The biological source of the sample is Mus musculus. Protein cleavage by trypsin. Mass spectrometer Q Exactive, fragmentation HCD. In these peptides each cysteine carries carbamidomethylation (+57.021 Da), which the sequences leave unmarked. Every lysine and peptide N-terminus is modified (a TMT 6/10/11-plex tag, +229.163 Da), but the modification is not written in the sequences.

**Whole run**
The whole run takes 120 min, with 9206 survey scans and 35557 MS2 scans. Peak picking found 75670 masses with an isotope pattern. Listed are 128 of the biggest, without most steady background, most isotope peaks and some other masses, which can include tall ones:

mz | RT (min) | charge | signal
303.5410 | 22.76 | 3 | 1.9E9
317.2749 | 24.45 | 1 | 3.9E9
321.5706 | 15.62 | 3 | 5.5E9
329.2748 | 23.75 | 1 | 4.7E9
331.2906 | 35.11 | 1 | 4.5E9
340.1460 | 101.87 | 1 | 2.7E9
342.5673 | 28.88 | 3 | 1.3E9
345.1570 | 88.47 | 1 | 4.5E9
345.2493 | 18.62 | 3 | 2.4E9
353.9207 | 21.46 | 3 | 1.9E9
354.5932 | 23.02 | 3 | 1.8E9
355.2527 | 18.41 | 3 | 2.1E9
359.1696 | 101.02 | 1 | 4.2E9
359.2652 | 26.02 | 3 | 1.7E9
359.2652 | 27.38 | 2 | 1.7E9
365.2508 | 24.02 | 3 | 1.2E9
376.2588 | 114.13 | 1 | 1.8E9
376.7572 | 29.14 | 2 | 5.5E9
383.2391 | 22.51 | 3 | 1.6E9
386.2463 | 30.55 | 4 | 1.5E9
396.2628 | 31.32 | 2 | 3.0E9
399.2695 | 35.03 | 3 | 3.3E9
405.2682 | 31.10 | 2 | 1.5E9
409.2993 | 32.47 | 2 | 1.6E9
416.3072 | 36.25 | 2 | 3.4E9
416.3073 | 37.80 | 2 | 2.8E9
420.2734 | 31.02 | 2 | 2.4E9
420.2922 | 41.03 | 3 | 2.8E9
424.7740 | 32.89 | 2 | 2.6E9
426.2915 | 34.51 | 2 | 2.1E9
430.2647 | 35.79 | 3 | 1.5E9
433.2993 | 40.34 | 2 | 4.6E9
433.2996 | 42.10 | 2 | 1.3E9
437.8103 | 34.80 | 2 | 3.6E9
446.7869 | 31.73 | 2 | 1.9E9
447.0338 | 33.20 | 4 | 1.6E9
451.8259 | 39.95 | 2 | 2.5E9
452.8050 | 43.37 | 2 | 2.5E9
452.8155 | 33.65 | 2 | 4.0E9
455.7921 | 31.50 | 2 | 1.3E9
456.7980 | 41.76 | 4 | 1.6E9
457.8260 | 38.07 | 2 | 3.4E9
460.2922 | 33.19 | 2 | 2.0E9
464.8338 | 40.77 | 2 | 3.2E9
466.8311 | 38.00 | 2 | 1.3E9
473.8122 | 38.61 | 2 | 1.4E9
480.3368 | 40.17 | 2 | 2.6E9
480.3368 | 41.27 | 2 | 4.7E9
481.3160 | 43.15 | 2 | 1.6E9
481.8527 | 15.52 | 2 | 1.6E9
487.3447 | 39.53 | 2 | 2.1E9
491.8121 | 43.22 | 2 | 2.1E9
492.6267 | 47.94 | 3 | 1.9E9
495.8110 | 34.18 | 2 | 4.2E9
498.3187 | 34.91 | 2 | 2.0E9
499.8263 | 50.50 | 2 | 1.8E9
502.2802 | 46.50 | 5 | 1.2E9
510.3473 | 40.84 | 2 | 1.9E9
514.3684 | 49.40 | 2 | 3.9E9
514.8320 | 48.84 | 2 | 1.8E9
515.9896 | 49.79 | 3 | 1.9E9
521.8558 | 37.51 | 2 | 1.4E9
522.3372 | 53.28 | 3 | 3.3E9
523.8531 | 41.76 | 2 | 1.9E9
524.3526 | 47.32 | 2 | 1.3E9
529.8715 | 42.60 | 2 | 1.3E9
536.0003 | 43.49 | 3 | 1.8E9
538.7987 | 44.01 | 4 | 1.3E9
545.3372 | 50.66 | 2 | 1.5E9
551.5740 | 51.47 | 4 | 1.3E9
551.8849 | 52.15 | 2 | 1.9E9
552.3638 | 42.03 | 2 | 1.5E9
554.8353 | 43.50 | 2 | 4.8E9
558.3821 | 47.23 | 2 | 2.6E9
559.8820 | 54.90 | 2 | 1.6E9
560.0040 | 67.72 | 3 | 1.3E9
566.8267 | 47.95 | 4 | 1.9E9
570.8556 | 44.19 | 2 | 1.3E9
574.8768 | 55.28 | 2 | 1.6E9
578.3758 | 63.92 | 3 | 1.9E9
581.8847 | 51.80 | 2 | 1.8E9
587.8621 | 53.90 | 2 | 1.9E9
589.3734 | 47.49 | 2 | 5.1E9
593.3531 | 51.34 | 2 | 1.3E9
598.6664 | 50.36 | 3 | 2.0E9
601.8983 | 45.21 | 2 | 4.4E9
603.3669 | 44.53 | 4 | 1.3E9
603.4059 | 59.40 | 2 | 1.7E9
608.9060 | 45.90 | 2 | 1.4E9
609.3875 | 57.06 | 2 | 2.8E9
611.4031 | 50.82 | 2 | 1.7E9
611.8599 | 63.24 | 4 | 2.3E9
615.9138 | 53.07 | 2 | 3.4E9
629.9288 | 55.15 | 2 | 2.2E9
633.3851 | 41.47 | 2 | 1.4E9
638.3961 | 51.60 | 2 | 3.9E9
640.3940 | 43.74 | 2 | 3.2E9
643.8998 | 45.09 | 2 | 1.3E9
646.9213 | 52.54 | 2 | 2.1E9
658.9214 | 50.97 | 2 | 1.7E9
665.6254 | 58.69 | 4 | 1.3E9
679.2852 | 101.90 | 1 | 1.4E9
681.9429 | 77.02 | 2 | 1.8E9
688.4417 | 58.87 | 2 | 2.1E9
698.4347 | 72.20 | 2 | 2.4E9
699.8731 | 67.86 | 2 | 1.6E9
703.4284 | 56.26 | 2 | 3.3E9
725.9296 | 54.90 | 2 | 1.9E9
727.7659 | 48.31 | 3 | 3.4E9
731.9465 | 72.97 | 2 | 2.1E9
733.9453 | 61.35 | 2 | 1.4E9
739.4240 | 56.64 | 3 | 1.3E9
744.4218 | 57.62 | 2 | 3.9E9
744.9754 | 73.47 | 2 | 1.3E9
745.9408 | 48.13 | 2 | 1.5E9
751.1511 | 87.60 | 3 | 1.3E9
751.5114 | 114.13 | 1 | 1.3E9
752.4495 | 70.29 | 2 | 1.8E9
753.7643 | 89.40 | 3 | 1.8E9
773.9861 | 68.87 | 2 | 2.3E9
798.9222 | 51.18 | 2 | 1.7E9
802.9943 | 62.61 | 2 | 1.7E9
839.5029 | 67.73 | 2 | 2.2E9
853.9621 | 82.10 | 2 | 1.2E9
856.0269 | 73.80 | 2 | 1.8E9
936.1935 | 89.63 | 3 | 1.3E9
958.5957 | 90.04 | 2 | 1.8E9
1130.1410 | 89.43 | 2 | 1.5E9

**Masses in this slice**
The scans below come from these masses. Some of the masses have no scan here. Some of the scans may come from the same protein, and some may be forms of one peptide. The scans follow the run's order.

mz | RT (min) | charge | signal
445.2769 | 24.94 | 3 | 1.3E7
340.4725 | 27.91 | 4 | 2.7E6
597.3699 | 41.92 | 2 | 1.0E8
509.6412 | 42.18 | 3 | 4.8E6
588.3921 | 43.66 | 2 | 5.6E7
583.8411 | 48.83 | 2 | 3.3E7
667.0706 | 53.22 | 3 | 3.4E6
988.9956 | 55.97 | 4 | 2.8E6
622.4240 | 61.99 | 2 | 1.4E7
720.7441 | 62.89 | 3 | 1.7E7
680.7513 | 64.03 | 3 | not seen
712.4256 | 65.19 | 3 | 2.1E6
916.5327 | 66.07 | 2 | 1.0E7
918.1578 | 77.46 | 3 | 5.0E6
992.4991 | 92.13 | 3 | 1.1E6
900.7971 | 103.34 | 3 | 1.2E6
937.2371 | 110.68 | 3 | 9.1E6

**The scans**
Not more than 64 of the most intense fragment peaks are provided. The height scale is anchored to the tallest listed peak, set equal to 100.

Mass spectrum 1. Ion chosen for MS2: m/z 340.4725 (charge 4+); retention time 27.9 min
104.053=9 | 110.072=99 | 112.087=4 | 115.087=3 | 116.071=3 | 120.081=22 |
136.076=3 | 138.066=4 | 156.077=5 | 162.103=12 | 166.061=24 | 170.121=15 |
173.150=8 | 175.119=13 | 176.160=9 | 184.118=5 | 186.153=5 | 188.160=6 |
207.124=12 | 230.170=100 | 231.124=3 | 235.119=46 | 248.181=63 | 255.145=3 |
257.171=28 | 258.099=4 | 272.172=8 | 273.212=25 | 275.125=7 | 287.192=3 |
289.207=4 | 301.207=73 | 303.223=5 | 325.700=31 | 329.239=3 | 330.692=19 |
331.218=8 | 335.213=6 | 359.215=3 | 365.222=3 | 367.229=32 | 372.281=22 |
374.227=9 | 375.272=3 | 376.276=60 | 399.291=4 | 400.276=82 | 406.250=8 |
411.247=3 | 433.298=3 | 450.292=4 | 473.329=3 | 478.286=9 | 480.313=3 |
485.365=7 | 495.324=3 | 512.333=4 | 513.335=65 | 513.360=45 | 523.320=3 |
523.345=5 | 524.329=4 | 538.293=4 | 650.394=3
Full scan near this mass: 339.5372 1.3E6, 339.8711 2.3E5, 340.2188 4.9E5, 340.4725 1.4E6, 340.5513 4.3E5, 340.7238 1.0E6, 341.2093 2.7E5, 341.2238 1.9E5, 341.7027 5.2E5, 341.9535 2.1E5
Labelled peaks: 376.276 is y1, 513.335 is y2, 257.171 is y2^2, 650.394 is y3, 325.700 is y3^2, 374.227 is y4^2, 301.207 is b1, 400.276 is b2, 513.360 is b3, 495.324 is y2-H2O, 273.212 is a1, 372.281 is a2, 485.365 is a3, 207.124 is int PH-CO, 235.119 is int PH, 275.125 is int HH, 110.072 is imm(H), 230.170 is cleaved tag
Top hit: AVLVPHHK
Estimated probability: 99%
Other contenders: -
Protein: SEC23-interacting protein (Sec23ip, Q6NZC7)

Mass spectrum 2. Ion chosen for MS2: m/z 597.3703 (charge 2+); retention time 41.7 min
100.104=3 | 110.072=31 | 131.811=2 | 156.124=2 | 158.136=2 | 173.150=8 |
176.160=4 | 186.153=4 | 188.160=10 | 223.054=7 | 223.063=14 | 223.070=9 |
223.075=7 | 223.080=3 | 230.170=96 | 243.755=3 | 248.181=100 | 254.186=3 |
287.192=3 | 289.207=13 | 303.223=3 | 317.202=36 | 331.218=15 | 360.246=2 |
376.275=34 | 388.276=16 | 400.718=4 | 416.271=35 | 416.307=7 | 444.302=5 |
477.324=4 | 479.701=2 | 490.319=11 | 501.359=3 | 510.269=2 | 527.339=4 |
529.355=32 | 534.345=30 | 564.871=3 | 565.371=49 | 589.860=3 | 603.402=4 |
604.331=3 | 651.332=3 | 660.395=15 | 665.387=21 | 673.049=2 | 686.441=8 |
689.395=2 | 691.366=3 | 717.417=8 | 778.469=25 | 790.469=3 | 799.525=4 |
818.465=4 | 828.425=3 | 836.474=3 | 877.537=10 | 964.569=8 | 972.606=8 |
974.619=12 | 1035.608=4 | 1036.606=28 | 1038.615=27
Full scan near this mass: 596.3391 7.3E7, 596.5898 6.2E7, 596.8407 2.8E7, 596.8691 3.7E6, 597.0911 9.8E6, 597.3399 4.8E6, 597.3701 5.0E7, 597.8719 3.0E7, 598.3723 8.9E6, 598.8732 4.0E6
Labelled peaks: 376.275 is y1, 477.324 is y2, 534.345 is y3, 665.387 is y4, 778.469 is y5, 877.537 is y6, 317.202 is b1, 416.271 is b2, 529.355 is b3, 660.395 is b4, 717.417 is b5, 818.465 is b6, 289.207 is a1, 388.276 is a2, 501.359 is a3, 790.469 is a6, 230.170 is cleaved tag
Top hit: SVLMGTK
Estimated probability: 99%
Other contenders: -
Protein: Perilipin-4 (Plin4, O88492)

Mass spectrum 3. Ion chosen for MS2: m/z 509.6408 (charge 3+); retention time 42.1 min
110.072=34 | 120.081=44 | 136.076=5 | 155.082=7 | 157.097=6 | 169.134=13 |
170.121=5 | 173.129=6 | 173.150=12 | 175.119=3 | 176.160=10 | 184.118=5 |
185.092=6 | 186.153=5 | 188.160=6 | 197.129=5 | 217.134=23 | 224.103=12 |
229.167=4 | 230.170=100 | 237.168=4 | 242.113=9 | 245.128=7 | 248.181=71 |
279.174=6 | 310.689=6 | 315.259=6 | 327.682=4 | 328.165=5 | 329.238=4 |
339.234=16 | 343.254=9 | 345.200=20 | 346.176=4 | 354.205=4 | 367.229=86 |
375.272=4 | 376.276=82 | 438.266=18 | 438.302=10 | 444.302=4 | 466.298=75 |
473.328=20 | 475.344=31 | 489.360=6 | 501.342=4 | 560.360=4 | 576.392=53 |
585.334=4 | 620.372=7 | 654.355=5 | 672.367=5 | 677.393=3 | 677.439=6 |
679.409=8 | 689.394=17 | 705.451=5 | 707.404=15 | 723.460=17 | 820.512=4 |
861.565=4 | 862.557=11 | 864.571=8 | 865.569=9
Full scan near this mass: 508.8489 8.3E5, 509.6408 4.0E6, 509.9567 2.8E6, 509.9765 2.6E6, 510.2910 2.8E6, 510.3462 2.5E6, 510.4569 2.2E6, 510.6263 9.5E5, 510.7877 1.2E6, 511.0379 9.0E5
Labelled peaks: 376.276 is y1, 475.344 is y2, 576.392 is y3, 723.460 is y4, 820.512 is y5, 367.229 is b1, 184.118 is b1^2, 466.298 is b2, 620.372 is b4, 310.689 is b4^2, 707.404 is b5, 354.205 is b5^2, 705.451 is y4-H2O, 689.394 is b5-H2O, 345.200 is b5-H2O^2, 339.234 is a1, 438.302 is a2, 679.409 is a5, 155.082 is int PG, 157.097 is int SP-CO, 169.134 is int VP-CO, 185.092 is int SP, 197.129 is int VP, 217.134 is int PF-CO, 224.103 is int PGS-H2O, 242.113 is int PGS, 245.128 is int PF, 328.165 is int PFT-H2O, 346.176 is int PFT, 110.072 is imm(H), 120.081 is imm(F), 230.170 is cleaved tag
Top hit: HVPGSPFTVK
Estimated probability: 99%
Other contenders: -
Protein: Filamin-C (Flnc, Q8VHX6) (or a close relative)

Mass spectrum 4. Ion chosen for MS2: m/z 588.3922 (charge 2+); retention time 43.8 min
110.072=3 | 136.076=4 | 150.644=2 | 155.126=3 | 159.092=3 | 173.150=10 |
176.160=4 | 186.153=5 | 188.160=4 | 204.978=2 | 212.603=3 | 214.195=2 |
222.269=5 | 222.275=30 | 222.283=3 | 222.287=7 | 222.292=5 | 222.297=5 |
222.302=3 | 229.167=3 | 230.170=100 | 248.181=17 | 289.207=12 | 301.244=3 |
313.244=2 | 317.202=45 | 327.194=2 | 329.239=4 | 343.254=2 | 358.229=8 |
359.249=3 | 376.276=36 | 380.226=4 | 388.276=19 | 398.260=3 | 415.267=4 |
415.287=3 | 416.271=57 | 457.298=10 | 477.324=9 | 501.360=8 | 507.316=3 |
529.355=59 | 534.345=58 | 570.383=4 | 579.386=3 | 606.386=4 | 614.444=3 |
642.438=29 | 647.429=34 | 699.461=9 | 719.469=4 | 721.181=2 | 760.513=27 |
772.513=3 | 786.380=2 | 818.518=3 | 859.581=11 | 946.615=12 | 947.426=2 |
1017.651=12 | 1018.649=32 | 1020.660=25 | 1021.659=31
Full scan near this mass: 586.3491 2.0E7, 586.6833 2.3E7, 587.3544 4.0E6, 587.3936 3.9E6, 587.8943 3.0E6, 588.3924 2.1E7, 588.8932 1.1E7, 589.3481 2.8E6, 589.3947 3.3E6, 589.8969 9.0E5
Labelled peaks: 376.276 is y1, 477.324 is y2, 534.345 is y3, 647.429 is y4, 760.513 is y5, 859.581 is y6, 317.202 is b1, 416.271 is b2, 529.355 is b3, 642.438 is b4, 699.461 is b5, 359.249 is y1-NH3, 398.260 is b2-H2O, 289.207 is a1, 388.276 is a2, 501.360 is a3, 614.444 is a4, 579.386 is parent-H2O^2, 230.170 is cleaved tag
Top hit: SVLIGTK
Estimated probability: 50%
Other contenders: SVLLGTK [50%]
Mass alone cannot separate the I and L versions.
Protein: Perilipin-4 (Plin4, O88492)

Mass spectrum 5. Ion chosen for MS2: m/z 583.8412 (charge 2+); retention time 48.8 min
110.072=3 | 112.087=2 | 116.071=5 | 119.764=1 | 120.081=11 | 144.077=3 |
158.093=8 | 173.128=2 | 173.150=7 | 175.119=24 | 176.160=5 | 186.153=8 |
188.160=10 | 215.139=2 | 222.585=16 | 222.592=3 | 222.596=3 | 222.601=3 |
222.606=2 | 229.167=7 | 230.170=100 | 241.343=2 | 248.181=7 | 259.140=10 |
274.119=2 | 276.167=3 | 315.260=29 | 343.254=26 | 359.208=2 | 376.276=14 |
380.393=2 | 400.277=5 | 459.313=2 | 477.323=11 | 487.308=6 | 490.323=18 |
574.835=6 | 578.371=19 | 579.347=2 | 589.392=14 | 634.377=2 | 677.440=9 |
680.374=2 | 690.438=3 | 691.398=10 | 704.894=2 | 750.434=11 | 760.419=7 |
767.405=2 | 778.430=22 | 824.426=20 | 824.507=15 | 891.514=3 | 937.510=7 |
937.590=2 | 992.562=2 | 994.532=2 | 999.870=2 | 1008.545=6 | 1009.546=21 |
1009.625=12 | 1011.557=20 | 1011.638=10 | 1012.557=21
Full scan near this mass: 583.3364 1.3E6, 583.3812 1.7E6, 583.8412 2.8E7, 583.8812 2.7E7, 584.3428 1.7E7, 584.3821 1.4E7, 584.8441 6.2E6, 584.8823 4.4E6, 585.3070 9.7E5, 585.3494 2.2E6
Labelled peaks: 175.119 is y1, 276.167 is y2, 680.374 is y6, 767.405 is y7, 824.426 is y8, 343.254 is b1, 400.277 is b2, 487.308 is b3, 634.377 is b4, 691.398 is b5, 778.430 is b6, 891.514 is b7, 992.562 is b8, 158.093 is y1-NH3, 259.140 is y2-NH3, 760.419 is b6-H2O, 315.260 is a1, 459.313 is a3, 750.434 is a6, 574.835 is parent-H2O^2, 112.087 is imm(R-NH3), 120.081 is imm(F), 230.170 is cleaved tag
Top hit: LGSFGSITR
Estimated probability: 99%
Other contenders: -
Protein: Filamin-C (Flnc, Q8VHX6)

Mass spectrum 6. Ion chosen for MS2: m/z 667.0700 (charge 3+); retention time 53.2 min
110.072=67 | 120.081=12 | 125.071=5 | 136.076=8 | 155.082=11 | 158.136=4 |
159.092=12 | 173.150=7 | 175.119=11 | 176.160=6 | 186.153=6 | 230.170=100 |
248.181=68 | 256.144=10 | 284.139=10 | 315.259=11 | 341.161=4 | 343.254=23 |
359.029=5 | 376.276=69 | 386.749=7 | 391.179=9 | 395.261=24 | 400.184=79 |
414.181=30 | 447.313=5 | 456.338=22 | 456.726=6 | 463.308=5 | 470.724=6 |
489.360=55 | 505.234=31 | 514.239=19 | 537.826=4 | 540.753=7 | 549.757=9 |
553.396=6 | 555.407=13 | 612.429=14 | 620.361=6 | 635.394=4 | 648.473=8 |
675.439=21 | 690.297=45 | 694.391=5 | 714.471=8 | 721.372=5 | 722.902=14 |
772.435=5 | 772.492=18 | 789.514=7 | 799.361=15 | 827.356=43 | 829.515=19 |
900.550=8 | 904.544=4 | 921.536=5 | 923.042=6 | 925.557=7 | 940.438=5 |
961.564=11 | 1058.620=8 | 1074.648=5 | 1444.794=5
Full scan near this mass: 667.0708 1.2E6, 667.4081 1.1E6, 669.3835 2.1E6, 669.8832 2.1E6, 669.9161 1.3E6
Labelled peaks: 175.119 is y1, 789.514 is y5, 395.261 is y5^2, 904.544 is y6, 961.564 is y7, 1074.648 is y8, 537.826 is y8^2, 694.391 is y11^2, 1444.794 is y12, 722.902 is y12^2, 772.435 is y13^2, 343.254 is b1, 456.338 is b2, 555.407 is b3, 612.429 is b4, 925.557 is b7, 772.492 is y5-NH3, 386.749 is y5-NH3^2, 315.259 is a1, 230.170 is cleaved tag
Top hit: ILVGPSEIGDASKVR
Estimated probability: 99%
Other contenders: -
Protein: Filamin-C (Flnc, Q8VHX6)

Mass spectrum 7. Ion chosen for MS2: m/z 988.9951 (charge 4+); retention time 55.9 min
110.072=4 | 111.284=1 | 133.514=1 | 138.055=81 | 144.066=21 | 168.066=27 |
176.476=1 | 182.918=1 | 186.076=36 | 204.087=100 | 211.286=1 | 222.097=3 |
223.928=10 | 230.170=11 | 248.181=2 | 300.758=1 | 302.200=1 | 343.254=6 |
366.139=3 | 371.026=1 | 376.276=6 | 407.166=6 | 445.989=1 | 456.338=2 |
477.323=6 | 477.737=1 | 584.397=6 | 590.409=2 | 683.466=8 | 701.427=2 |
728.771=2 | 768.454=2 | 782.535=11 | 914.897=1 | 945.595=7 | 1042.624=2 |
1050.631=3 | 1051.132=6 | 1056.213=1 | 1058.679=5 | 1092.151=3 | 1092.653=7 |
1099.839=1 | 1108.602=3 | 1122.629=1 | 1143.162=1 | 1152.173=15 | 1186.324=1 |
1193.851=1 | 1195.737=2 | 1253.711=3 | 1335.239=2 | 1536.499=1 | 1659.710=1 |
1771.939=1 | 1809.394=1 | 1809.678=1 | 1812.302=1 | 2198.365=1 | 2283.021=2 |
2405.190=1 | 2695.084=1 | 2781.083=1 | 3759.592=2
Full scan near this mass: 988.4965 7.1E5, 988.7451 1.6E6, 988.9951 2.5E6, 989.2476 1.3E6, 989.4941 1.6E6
Labelled peaks: 376.276 is y1, 477.323 is y2, 590.409 is y3, 343.254 is b1, 456.338 is b2, 584.397 is b3, 683.466 is b4, 782.535 is b5, 945.595 is b6, 1058.679 is b7, 1195.737 is b8, 138.055 is HexNAc fragment oxonium, 144.066 is HexNAc fragment oxonium, 168.066 is HexNAc-2H2O oxonium, 186.076 is HexNAc-H2O oxonium, 204.087 is HexNAc oxonium, 366.139 is HexHexNAc oxonium, 768.454 is Y1^3, 1050.631 is Y0^2, 1152.173 is Y1^2, 1253.711 is Y2^2, 110.072 is imm(H), 230.170 is cleaved tag, 1051.132 is Y0^2+i
Top hit: LLQVVYLHSNNITK carrying about 1851 Da of N-glycan of unsettled composition, taking the precursor as the M+2 isotope peak
Estimated probability: 90%
Other contenders: -
Protein: Biglycan (Bgn, P28653)

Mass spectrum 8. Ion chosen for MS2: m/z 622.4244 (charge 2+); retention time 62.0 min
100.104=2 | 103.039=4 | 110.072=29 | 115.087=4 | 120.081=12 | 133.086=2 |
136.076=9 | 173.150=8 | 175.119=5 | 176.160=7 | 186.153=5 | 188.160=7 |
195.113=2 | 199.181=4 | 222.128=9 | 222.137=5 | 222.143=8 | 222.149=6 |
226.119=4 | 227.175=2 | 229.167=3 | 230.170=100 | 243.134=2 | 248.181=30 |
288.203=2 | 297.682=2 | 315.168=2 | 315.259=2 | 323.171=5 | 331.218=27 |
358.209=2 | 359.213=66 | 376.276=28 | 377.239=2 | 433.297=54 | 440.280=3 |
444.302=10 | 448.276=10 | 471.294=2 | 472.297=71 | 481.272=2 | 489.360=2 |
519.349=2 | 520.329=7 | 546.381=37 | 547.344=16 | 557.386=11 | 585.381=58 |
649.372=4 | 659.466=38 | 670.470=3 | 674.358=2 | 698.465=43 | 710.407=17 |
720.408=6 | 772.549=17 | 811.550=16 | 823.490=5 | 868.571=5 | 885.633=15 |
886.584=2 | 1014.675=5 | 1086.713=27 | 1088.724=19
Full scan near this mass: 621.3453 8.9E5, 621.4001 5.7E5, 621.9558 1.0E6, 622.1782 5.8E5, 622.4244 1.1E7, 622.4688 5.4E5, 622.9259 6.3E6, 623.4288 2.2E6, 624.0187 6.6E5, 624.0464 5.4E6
Labelled peaks: 376.276 is y1, 433.297 is y2, 546.381 is y3, 659.466 is y4, 772.549 is y5, 885.633 is y6, 359.213 is b1, 472.297 is b2, 585.381 is b3, 698.465 is b4, 811.550 is b5, 868.571 is b6, 331.218 is a1, 444.302 is a2, 557.386 is a3, 670.470 is a4, 199.181 is int LI-CO, 227.175 is int LI, 230.170 is cleaved tag
Top hit: ELILLGK
Estimated probability: 85%
Other contenders: something else [15%]

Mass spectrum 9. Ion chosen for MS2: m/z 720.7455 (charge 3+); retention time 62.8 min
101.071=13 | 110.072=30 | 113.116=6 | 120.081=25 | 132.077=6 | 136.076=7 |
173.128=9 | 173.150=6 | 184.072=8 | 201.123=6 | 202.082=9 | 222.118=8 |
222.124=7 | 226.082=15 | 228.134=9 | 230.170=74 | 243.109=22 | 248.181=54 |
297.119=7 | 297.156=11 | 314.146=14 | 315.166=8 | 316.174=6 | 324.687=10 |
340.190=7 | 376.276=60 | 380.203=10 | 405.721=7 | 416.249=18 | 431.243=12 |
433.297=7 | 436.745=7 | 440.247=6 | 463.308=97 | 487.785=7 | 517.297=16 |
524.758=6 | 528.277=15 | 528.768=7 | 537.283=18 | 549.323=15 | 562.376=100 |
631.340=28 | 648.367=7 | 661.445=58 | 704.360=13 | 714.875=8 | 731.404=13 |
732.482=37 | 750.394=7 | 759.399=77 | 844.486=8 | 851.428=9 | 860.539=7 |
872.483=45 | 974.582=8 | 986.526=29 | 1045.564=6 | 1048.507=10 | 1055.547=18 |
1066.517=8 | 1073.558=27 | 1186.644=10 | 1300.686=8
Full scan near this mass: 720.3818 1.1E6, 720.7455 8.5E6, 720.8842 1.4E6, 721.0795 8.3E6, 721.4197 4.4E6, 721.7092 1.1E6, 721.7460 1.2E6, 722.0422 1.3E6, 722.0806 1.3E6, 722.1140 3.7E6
Labelled peaks: 376.276 is y1, 463.308 is y2, 562.376 is y3, 661.445 is y4, 732.482 is y5, 860.539 is y6, 974.582 is y7, 416.249 is b1, 517.297 is b2, 631.340 is b3, 759.399 is b4, 872.483 is b5, 986.526 is b6, 1073.558 is b7, 1186.644 is b8, 1300.686 is b9, 1055.547 is b7-H2O, 731.404 is a4, 844.486 is a5, 1045.564 is a7, 173.128 is int SL-CO, 184.072 is int NS-H2O, 201.123 is int SL, 202.082 is int NS, 228.134 is int LN, 243.109 is int NQ, 297.156 is int LNS-H2O, 314.146 is int NQA, 315.166 is int LNS, 101.071 is imm(Q), 230.170 is cleaved tag
Top hit: WTNQLNSLNQAVVSK
Estimated probability: 99%
Other contenders: -
Protein: COP9 signalosome complex subunit 2 (Cops2, P61202)

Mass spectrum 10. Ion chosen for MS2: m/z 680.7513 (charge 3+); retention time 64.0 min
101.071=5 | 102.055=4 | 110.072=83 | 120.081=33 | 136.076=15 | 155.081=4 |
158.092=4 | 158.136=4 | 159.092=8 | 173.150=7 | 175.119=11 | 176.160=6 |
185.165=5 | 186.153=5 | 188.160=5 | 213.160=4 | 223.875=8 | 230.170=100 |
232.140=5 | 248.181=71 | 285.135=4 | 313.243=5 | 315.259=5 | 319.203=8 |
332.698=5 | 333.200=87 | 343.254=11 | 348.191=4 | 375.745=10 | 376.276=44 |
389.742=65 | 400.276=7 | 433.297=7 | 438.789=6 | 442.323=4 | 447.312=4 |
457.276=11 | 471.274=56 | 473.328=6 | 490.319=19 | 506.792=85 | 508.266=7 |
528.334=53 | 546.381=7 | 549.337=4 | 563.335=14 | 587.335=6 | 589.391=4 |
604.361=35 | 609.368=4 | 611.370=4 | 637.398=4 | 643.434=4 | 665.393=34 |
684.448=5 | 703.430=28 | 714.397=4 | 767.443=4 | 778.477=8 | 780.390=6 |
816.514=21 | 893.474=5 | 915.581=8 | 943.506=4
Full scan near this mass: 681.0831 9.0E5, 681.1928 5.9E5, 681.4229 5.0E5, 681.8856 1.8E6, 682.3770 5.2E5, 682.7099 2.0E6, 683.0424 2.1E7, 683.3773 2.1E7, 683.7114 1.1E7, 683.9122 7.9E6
Labelled peaks: 376.276 is y1, 490.319 is y2, 604.361 is y3, 703.430 is y4, 816.514 is y5, 915.581 is y6, 400.276 is b2, 528.334 is b3, 665.393 is b4, 333.200 is b4^2, 778.477 is b5, 389.742 is b5^2, 471.274 is b6^2, 506.792 is b7^2, 563.335 is b8^2, 587.335 is y3-NH3, 637.398 is a4, 185.165 is int LV-CO, 213.160 is int LV, 348.191 is int LYA, 101.071 is imm(Q), 110.072 is imm(H), 136.076 is imm(Y), 230.170 is cleaved tag
Top hit: GLQHLYALVLVNNK
Estimated probability: 99%
Other contenders: -
Protein: Biglycan (Bgn, P28653)

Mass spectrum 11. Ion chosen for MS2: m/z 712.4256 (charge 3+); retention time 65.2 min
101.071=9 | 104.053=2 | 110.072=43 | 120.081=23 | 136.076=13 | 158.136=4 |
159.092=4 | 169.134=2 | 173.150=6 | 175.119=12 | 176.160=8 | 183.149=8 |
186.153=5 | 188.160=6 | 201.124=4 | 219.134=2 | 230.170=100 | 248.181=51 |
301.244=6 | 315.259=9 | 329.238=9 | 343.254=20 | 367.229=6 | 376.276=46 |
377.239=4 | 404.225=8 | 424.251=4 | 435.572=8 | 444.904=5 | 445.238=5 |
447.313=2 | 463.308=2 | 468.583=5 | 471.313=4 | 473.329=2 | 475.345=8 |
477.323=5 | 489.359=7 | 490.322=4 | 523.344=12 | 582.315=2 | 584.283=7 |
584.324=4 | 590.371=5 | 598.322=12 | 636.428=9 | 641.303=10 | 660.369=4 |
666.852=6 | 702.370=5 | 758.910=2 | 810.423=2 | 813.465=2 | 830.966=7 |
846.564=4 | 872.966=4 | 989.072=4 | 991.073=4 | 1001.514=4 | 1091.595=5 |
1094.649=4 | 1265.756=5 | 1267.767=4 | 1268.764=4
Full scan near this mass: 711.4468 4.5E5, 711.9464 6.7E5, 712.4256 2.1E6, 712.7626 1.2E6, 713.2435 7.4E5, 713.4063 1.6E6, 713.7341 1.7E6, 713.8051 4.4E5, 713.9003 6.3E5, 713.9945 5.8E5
Labelled peaks: 376.276 is y1, 475.345 is y2, 590.371 is y3, 377.239 is b1, 490.322 is b2, 660.369 is b9^2, 830.966 is b12^2, 120.081 is imm(F), 136.076 is imm(Y), 230.170 is cleaved tag
Top hit: FIPRENGIYLIDVK
Estimated probability: 90%
Other contenders: -
Protein: Filamin-A (Flna, Q8BTM8)

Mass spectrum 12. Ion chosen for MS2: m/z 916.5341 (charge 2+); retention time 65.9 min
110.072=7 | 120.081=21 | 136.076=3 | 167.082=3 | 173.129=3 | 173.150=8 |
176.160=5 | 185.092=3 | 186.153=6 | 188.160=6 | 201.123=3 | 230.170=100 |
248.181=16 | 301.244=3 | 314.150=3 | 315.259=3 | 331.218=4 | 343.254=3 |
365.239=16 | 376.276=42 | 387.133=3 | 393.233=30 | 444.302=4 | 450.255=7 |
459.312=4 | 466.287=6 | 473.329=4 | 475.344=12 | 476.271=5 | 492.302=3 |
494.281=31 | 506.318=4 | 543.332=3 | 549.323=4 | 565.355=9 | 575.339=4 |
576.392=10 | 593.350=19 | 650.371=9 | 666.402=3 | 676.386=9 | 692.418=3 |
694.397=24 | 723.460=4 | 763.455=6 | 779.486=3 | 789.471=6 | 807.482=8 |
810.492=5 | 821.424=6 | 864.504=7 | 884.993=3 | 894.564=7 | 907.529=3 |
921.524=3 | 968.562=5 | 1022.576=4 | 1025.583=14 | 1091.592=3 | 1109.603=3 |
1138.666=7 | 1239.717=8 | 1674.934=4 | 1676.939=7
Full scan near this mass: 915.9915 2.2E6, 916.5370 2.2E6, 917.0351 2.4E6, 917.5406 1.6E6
Labelled peaks: 376.276 is y1, 475.344 is y2, 576.392 is y3, 723.460 is y4, 810.492 is y5, 968.562 is y7, 1025.583 is y8, 1138.666 is y9, 1239.717 is y10, 393.233 is b1, 494.281 is b2, 593.350 is b3, 694.397 is b4, 807.482 is b5, 864.504 is b6, 921.524 is b7, 1022.576 is b8, 1109.603 is b9, 476.271 is b2-H2O, 575.339 is b3-H2O, 676.386 is b4-H2O, 789.471 is b5-H2O, 1091.592 is b9-H2O, 365.239 is a1, 466.287 is a2, 565.355 is a3, 666.402 is a4, 779.486 is a5, 907.529 is parent-H2O^2, 173.129 is int TV-CO, 201.123 is int TV, 120.081 is imm(F), 136.076 is imm(Y), 230.170 is cleaved tag
Top hit: YTVTLGGTSFTVK
Estimated probability: 99%
Other contenders: -
Protein: Protein FAM210A (Fam210a, Q8BGY7)

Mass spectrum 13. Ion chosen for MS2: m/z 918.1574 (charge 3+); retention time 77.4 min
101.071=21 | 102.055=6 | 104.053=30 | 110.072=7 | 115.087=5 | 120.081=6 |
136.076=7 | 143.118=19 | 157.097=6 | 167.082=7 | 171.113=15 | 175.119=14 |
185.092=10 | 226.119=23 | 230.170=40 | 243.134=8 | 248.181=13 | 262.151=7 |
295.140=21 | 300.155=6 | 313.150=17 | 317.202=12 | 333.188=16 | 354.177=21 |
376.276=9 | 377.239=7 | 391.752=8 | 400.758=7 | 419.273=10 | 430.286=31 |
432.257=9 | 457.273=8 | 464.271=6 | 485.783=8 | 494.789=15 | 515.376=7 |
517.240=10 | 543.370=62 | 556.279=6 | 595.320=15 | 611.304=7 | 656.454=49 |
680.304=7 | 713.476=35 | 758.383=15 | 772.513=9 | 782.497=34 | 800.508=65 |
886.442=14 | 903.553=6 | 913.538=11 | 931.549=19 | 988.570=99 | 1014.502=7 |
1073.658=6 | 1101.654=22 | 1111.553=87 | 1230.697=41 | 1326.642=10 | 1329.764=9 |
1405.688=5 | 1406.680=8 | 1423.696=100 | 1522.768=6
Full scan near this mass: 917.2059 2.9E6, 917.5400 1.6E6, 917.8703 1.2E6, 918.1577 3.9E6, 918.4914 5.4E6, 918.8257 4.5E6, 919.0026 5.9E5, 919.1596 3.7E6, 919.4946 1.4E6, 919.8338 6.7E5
Labelled peaks: 175.119 is y1, 262.151 is y2, 333.188 is y3, 432.257 is y4, 595.320 is y5, 758.383 is y6, 886.442 is y7, 1014.502 is y8, 1111.553 is y9, 556.279 is y9^2, 1326.642 is y11, 1423.696 is y12, 1522.768 is y13, 317.202 is b1, 430.286 is b2, 543.370 is b3, 656.454 is b4, 713.476 is b5, 800.508 is b6, 931.549 is b7, 988.570 is b8, 1101.654 is b9, 1230.697 is b10, 1329.764 is b11, 611.304 is y10-H2O^2, 1405.688 is y12-H2O, 1406.680 is y12-NH3, 782.497 is b6-H2O, 913.538 is b7-H2O, 515.376 is a3, 772.513 is a6, 903.553 is a7, 1073.658 is a9, 143.118 is int LG-CO, 157.097 is int PS-CO, 167.082 is int PS-H2O, 171.113 is int LG, 185.092 is int PS, 226.119 is int QP, 243.134 is int LE, 295.140 is int PSQ-H2O, 300.155 is int GLE, 313.150 is int PSQ, 354.177 is int QPQ, 517.240 is int PQQY, 680.304 is int PQQYY, 101.071 is imm(Q), 102.055 is imm(E), 104.053 is imm(M), 136.076 is imm(Y), 230.170 is cleaved tag
Top hit: SLLLGSMGLEVPSQPQQYYVASR
Estimated probability: 99%
Other contenders: -
Protein: Sorbin and SH3 domain containing 1 (Sorbs1, A0A668KLG2)

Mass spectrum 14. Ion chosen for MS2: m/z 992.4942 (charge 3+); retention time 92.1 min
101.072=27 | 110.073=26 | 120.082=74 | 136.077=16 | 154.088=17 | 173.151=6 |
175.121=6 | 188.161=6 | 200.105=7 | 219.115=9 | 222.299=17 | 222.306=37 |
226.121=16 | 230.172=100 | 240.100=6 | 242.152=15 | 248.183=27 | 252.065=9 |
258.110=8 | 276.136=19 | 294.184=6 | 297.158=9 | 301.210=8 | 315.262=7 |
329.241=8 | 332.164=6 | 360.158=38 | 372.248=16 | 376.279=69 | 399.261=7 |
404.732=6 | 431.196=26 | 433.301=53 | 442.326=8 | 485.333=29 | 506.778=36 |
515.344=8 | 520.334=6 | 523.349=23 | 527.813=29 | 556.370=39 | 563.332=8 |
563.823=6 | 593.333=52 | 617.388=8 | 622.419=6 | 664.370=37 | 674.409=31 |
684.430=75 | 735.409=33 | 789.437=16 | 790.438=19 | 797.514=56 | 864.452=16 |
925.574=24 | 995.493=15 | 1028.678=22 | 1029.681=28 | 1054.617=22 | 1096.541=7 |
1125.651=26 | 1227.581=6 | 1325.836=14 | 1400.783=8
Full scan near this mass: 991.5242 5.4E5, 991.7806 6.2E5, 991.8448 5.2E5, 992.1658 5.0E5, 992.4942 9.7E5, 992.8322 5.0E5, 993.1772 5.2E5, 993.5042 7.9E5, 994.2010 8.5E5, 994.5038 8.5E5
Labelled peaks: 376.279 is y1, 433.301 is y2, 593.333 is y3, 664.370 is y4, 735.409 is y5, 864.452 is y6, 995.493 is y7, 1096.541 is y8, 1227.581 is y9, 301.210 is b1, 372.248 is b2, 485.333 is b3, 556.370 is b4, 684.430 is b5, 797.514 is b6, 925.574 is b7, 1054.617 is b8, 1125.651 is b9, 1400.783 is b11, 200.105 is int AQ, 219.115 is int AF, 240.100 is int QE-H2O, 242.152 is int QL, 258.110 is int QE, 276.136 is int FQ, 101.072 is imm(Q), 120.082 is imm(F), 230.172 is cleaved tag
Top hit: AALAQLQEAFQMTDMTMEAACGK picked at isotope +1
Estimated probability: 99%
Other contenders: -
Protein: Perilipin-4 (Plin4, O88492)

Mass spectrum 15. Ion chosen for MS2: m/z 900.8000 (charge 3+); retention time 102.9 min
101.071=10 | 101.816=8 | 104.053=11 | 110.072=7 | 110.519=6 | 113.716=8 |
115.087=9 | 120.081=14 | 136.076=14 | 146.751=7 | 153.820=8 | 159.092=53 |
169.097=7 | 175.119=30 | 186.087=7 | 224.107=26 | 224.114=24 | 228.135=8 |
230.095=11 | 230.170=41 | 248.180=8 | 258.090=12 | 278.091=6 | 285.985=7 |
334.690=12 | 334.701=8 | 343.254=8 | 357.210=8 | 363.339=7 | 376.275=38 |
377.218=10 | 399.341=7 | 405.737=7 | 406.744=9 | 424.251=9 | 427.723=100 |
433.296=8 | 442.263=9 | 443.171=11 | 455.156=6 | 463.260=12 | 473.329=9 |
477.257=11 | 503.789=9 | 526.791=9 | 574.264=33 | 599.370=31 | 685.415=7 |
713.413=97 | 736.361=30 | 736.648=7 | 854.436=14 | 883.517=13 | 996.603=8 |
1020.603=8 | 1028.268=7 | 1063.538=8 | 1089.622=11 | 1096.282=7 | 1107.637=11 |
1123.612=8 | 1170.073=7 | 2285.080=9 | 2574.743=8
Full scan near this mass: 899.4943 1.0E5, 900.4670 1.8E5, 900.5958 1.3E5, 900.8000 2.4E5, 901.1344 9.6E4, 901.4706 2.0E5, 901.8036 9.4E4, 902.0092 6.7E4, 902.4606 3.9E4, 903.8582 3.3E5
Labelled peaks: 574.264 is y5, 343.254 is b1, 599.370 is b3, 713.413 is b4, 1020.603 is b7, 1107.637 is b8, 1089.622 is b8-H2O, 685.415 is a4, 443.171 is int PCGQ, 101.071 is imm(Q), 104.053 is imm(M), 120.081 is imm(F), 159.092 is imm(W), 230.170 is cleaved tag
Top hit: LQQNPPLSWLVGPFTSMPCGQL picked at isotope +1
Estimated probability: 90%
Other contenders: -
Protein: Perilipin-4 (Plin4, O88492)

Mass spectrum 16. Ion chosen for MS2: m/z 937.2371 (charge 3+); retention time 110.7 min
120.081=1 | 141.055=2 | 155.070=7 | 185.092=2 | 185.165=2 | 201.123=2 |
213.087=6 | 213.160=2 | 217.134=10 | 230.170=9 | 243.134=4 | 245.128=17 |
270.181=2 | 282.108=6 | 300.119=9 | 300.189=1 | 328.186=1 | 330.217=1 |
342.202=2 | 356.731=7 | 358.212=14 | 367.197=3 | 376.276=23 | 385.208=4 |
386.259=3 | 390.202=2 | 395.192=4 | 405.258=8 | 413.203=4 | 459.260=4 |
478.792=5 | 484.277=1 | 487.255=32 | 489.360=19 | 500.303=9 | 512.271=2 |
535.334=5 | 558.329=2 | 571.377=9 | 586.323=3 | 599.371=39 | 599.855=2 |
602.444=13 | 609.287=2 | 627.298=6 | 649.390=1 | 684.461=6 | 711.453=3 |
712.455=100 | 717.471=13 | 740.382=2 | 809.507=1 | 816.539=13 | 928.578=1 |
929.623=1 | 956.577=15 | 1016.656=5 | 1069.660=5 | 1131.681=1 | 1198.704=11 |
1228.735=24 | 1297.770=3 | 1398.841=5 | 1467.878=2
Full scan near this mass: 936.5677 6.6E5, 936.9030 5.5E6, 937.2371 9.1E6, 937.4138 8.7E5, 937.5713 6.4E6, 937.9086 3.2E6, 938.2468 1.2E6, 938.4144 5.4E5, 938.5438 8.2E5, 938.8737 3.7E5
Labelled peaks: 376.276 is y1, 489.360 is y2, 602.444 is y3, 717.471 is y4, 816.539 is y5, 929.623 is y6, 1016.656 is y7, 1131.681 is y8, 1228.735 is y9, 1398.841 is y11, 386.259 is b2, 500.303 is b3, 599.371 is b4, 712.455 is b5, 809.507 is b6, 956.577 is b7, 1069.660 is b8, 1198.704 is b9, 1297.770 is b10, 1467.878 is b12, 571.377 is a4, 684.461 is a5, 928.578 is a7, 185.092 is int PD-CO, 185.165 is int VI-CO, 201.123 is int SI, 213.087 is int PD, 213.160 is int VI, 217.134 is int PF-CO, 243.134 is int LE, 245.128 is int PF, 270.181 is int VIG, 282.108 is int PDS-H2O, 300.119 is int PDS, 300.189 is int SIV, 328.186 is int IVD, 342.202 is int LEV, 358.212 is int IPF, 390.202 is int FLE, 413.203 is int LPDS, 487.255 is int PFLE, 512.271 is int PDSIV, 586.323 is int PFLEV, 627.298 is int PDSIVD, 120.081 is imm(F), 230.170 is cleaved tag
Top hit: GVNVIPFLEVIGLPDSIVDILK picked at isotope +1
Estimated probability: 99%
Other contenders: -
Protein: Protein FAM210A (Fam210a, Q8BGY7)

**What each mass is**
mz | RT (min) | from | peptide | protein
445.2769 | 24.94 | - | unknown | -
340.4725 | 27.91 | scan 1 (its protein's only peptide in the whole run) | AVLVPHHK | Sec23ip (rests on one peptide)
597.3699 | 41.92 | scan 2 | SVLMGTK | Plin4
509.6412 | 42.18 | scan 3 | HVPGSPFTVK | Flnc (or a close relative)
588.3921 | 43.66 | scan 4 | SVLIGTK (I or L uncertain) | Plin4
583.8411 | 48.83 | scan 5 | LGSFGSITR | Flnc
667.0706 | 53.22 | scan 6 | ILVGPSEIGDASKVR | Flnc
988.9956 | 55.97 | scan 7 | LLQVVYLHSNNITK carrying about 1851 Da of N-glycan of unsettled composition, taking the precursor as the M+2 isotope peak | Bgn
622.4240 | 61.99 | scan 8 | ELILLGK | -
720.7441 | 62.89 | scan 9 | WTNQLNSLNQAVVSK | Cops2
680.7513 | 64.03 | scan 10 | GLQHLYALVLVNNK | Bgn
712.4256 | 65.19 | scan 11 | FIPRENGIYLIDVK | Flna
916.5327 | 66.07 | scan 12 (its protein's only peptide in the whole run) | YTVTLGGTSFTVK | Fam210a (rests on one peptide)
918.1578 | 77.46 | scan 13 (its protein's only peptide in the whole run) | SLLLGSMGLEVPSQPQQYYVASR | Sorbs1 (rests on one peptide)
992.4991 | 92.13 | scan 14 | AALAQLQEAFQMTDMTMEAACGK picked at isotope +1 | Plin4
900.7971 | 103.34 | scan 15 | LQQNPPLSWLVGPFTSMPCGQL picked at isotope +1 | Plin4
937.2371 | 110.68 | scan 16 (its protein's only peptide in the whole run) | GVNVIPFLEVIGLPDSIVDILK picked at isotope +1 | Fam210a (rests on one peptide)

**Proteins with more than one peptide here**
- Scans 2, 4, 14 and 15: 4 peptides of Perilipin-4 (Plin4, O88492). These scans cover residues 323-329, 422-428, 1256-1278 and 1382-1403 of its 1403 residues.
- Scans 3, 5 and 6: 3 peptides of Filamin-C (Flnc, Q8VHX6). These scans cover residues 2032-2046, 2119-2128 and 2232-2240 of its 2726 residues. 1 of the peptides could also come from a close relative.
- Scans 7 and 10: 2 peptides of Biglycan (Bgn, P28653). These scans cover residues 113-126 and 302-315 of its 369 residues.
- Scans 12 and 16: 2 peptides of Protein FAM210A (Fam210a, Q8BGY7). These scans cover residues 160-181 and 203-215 of its 273 residues.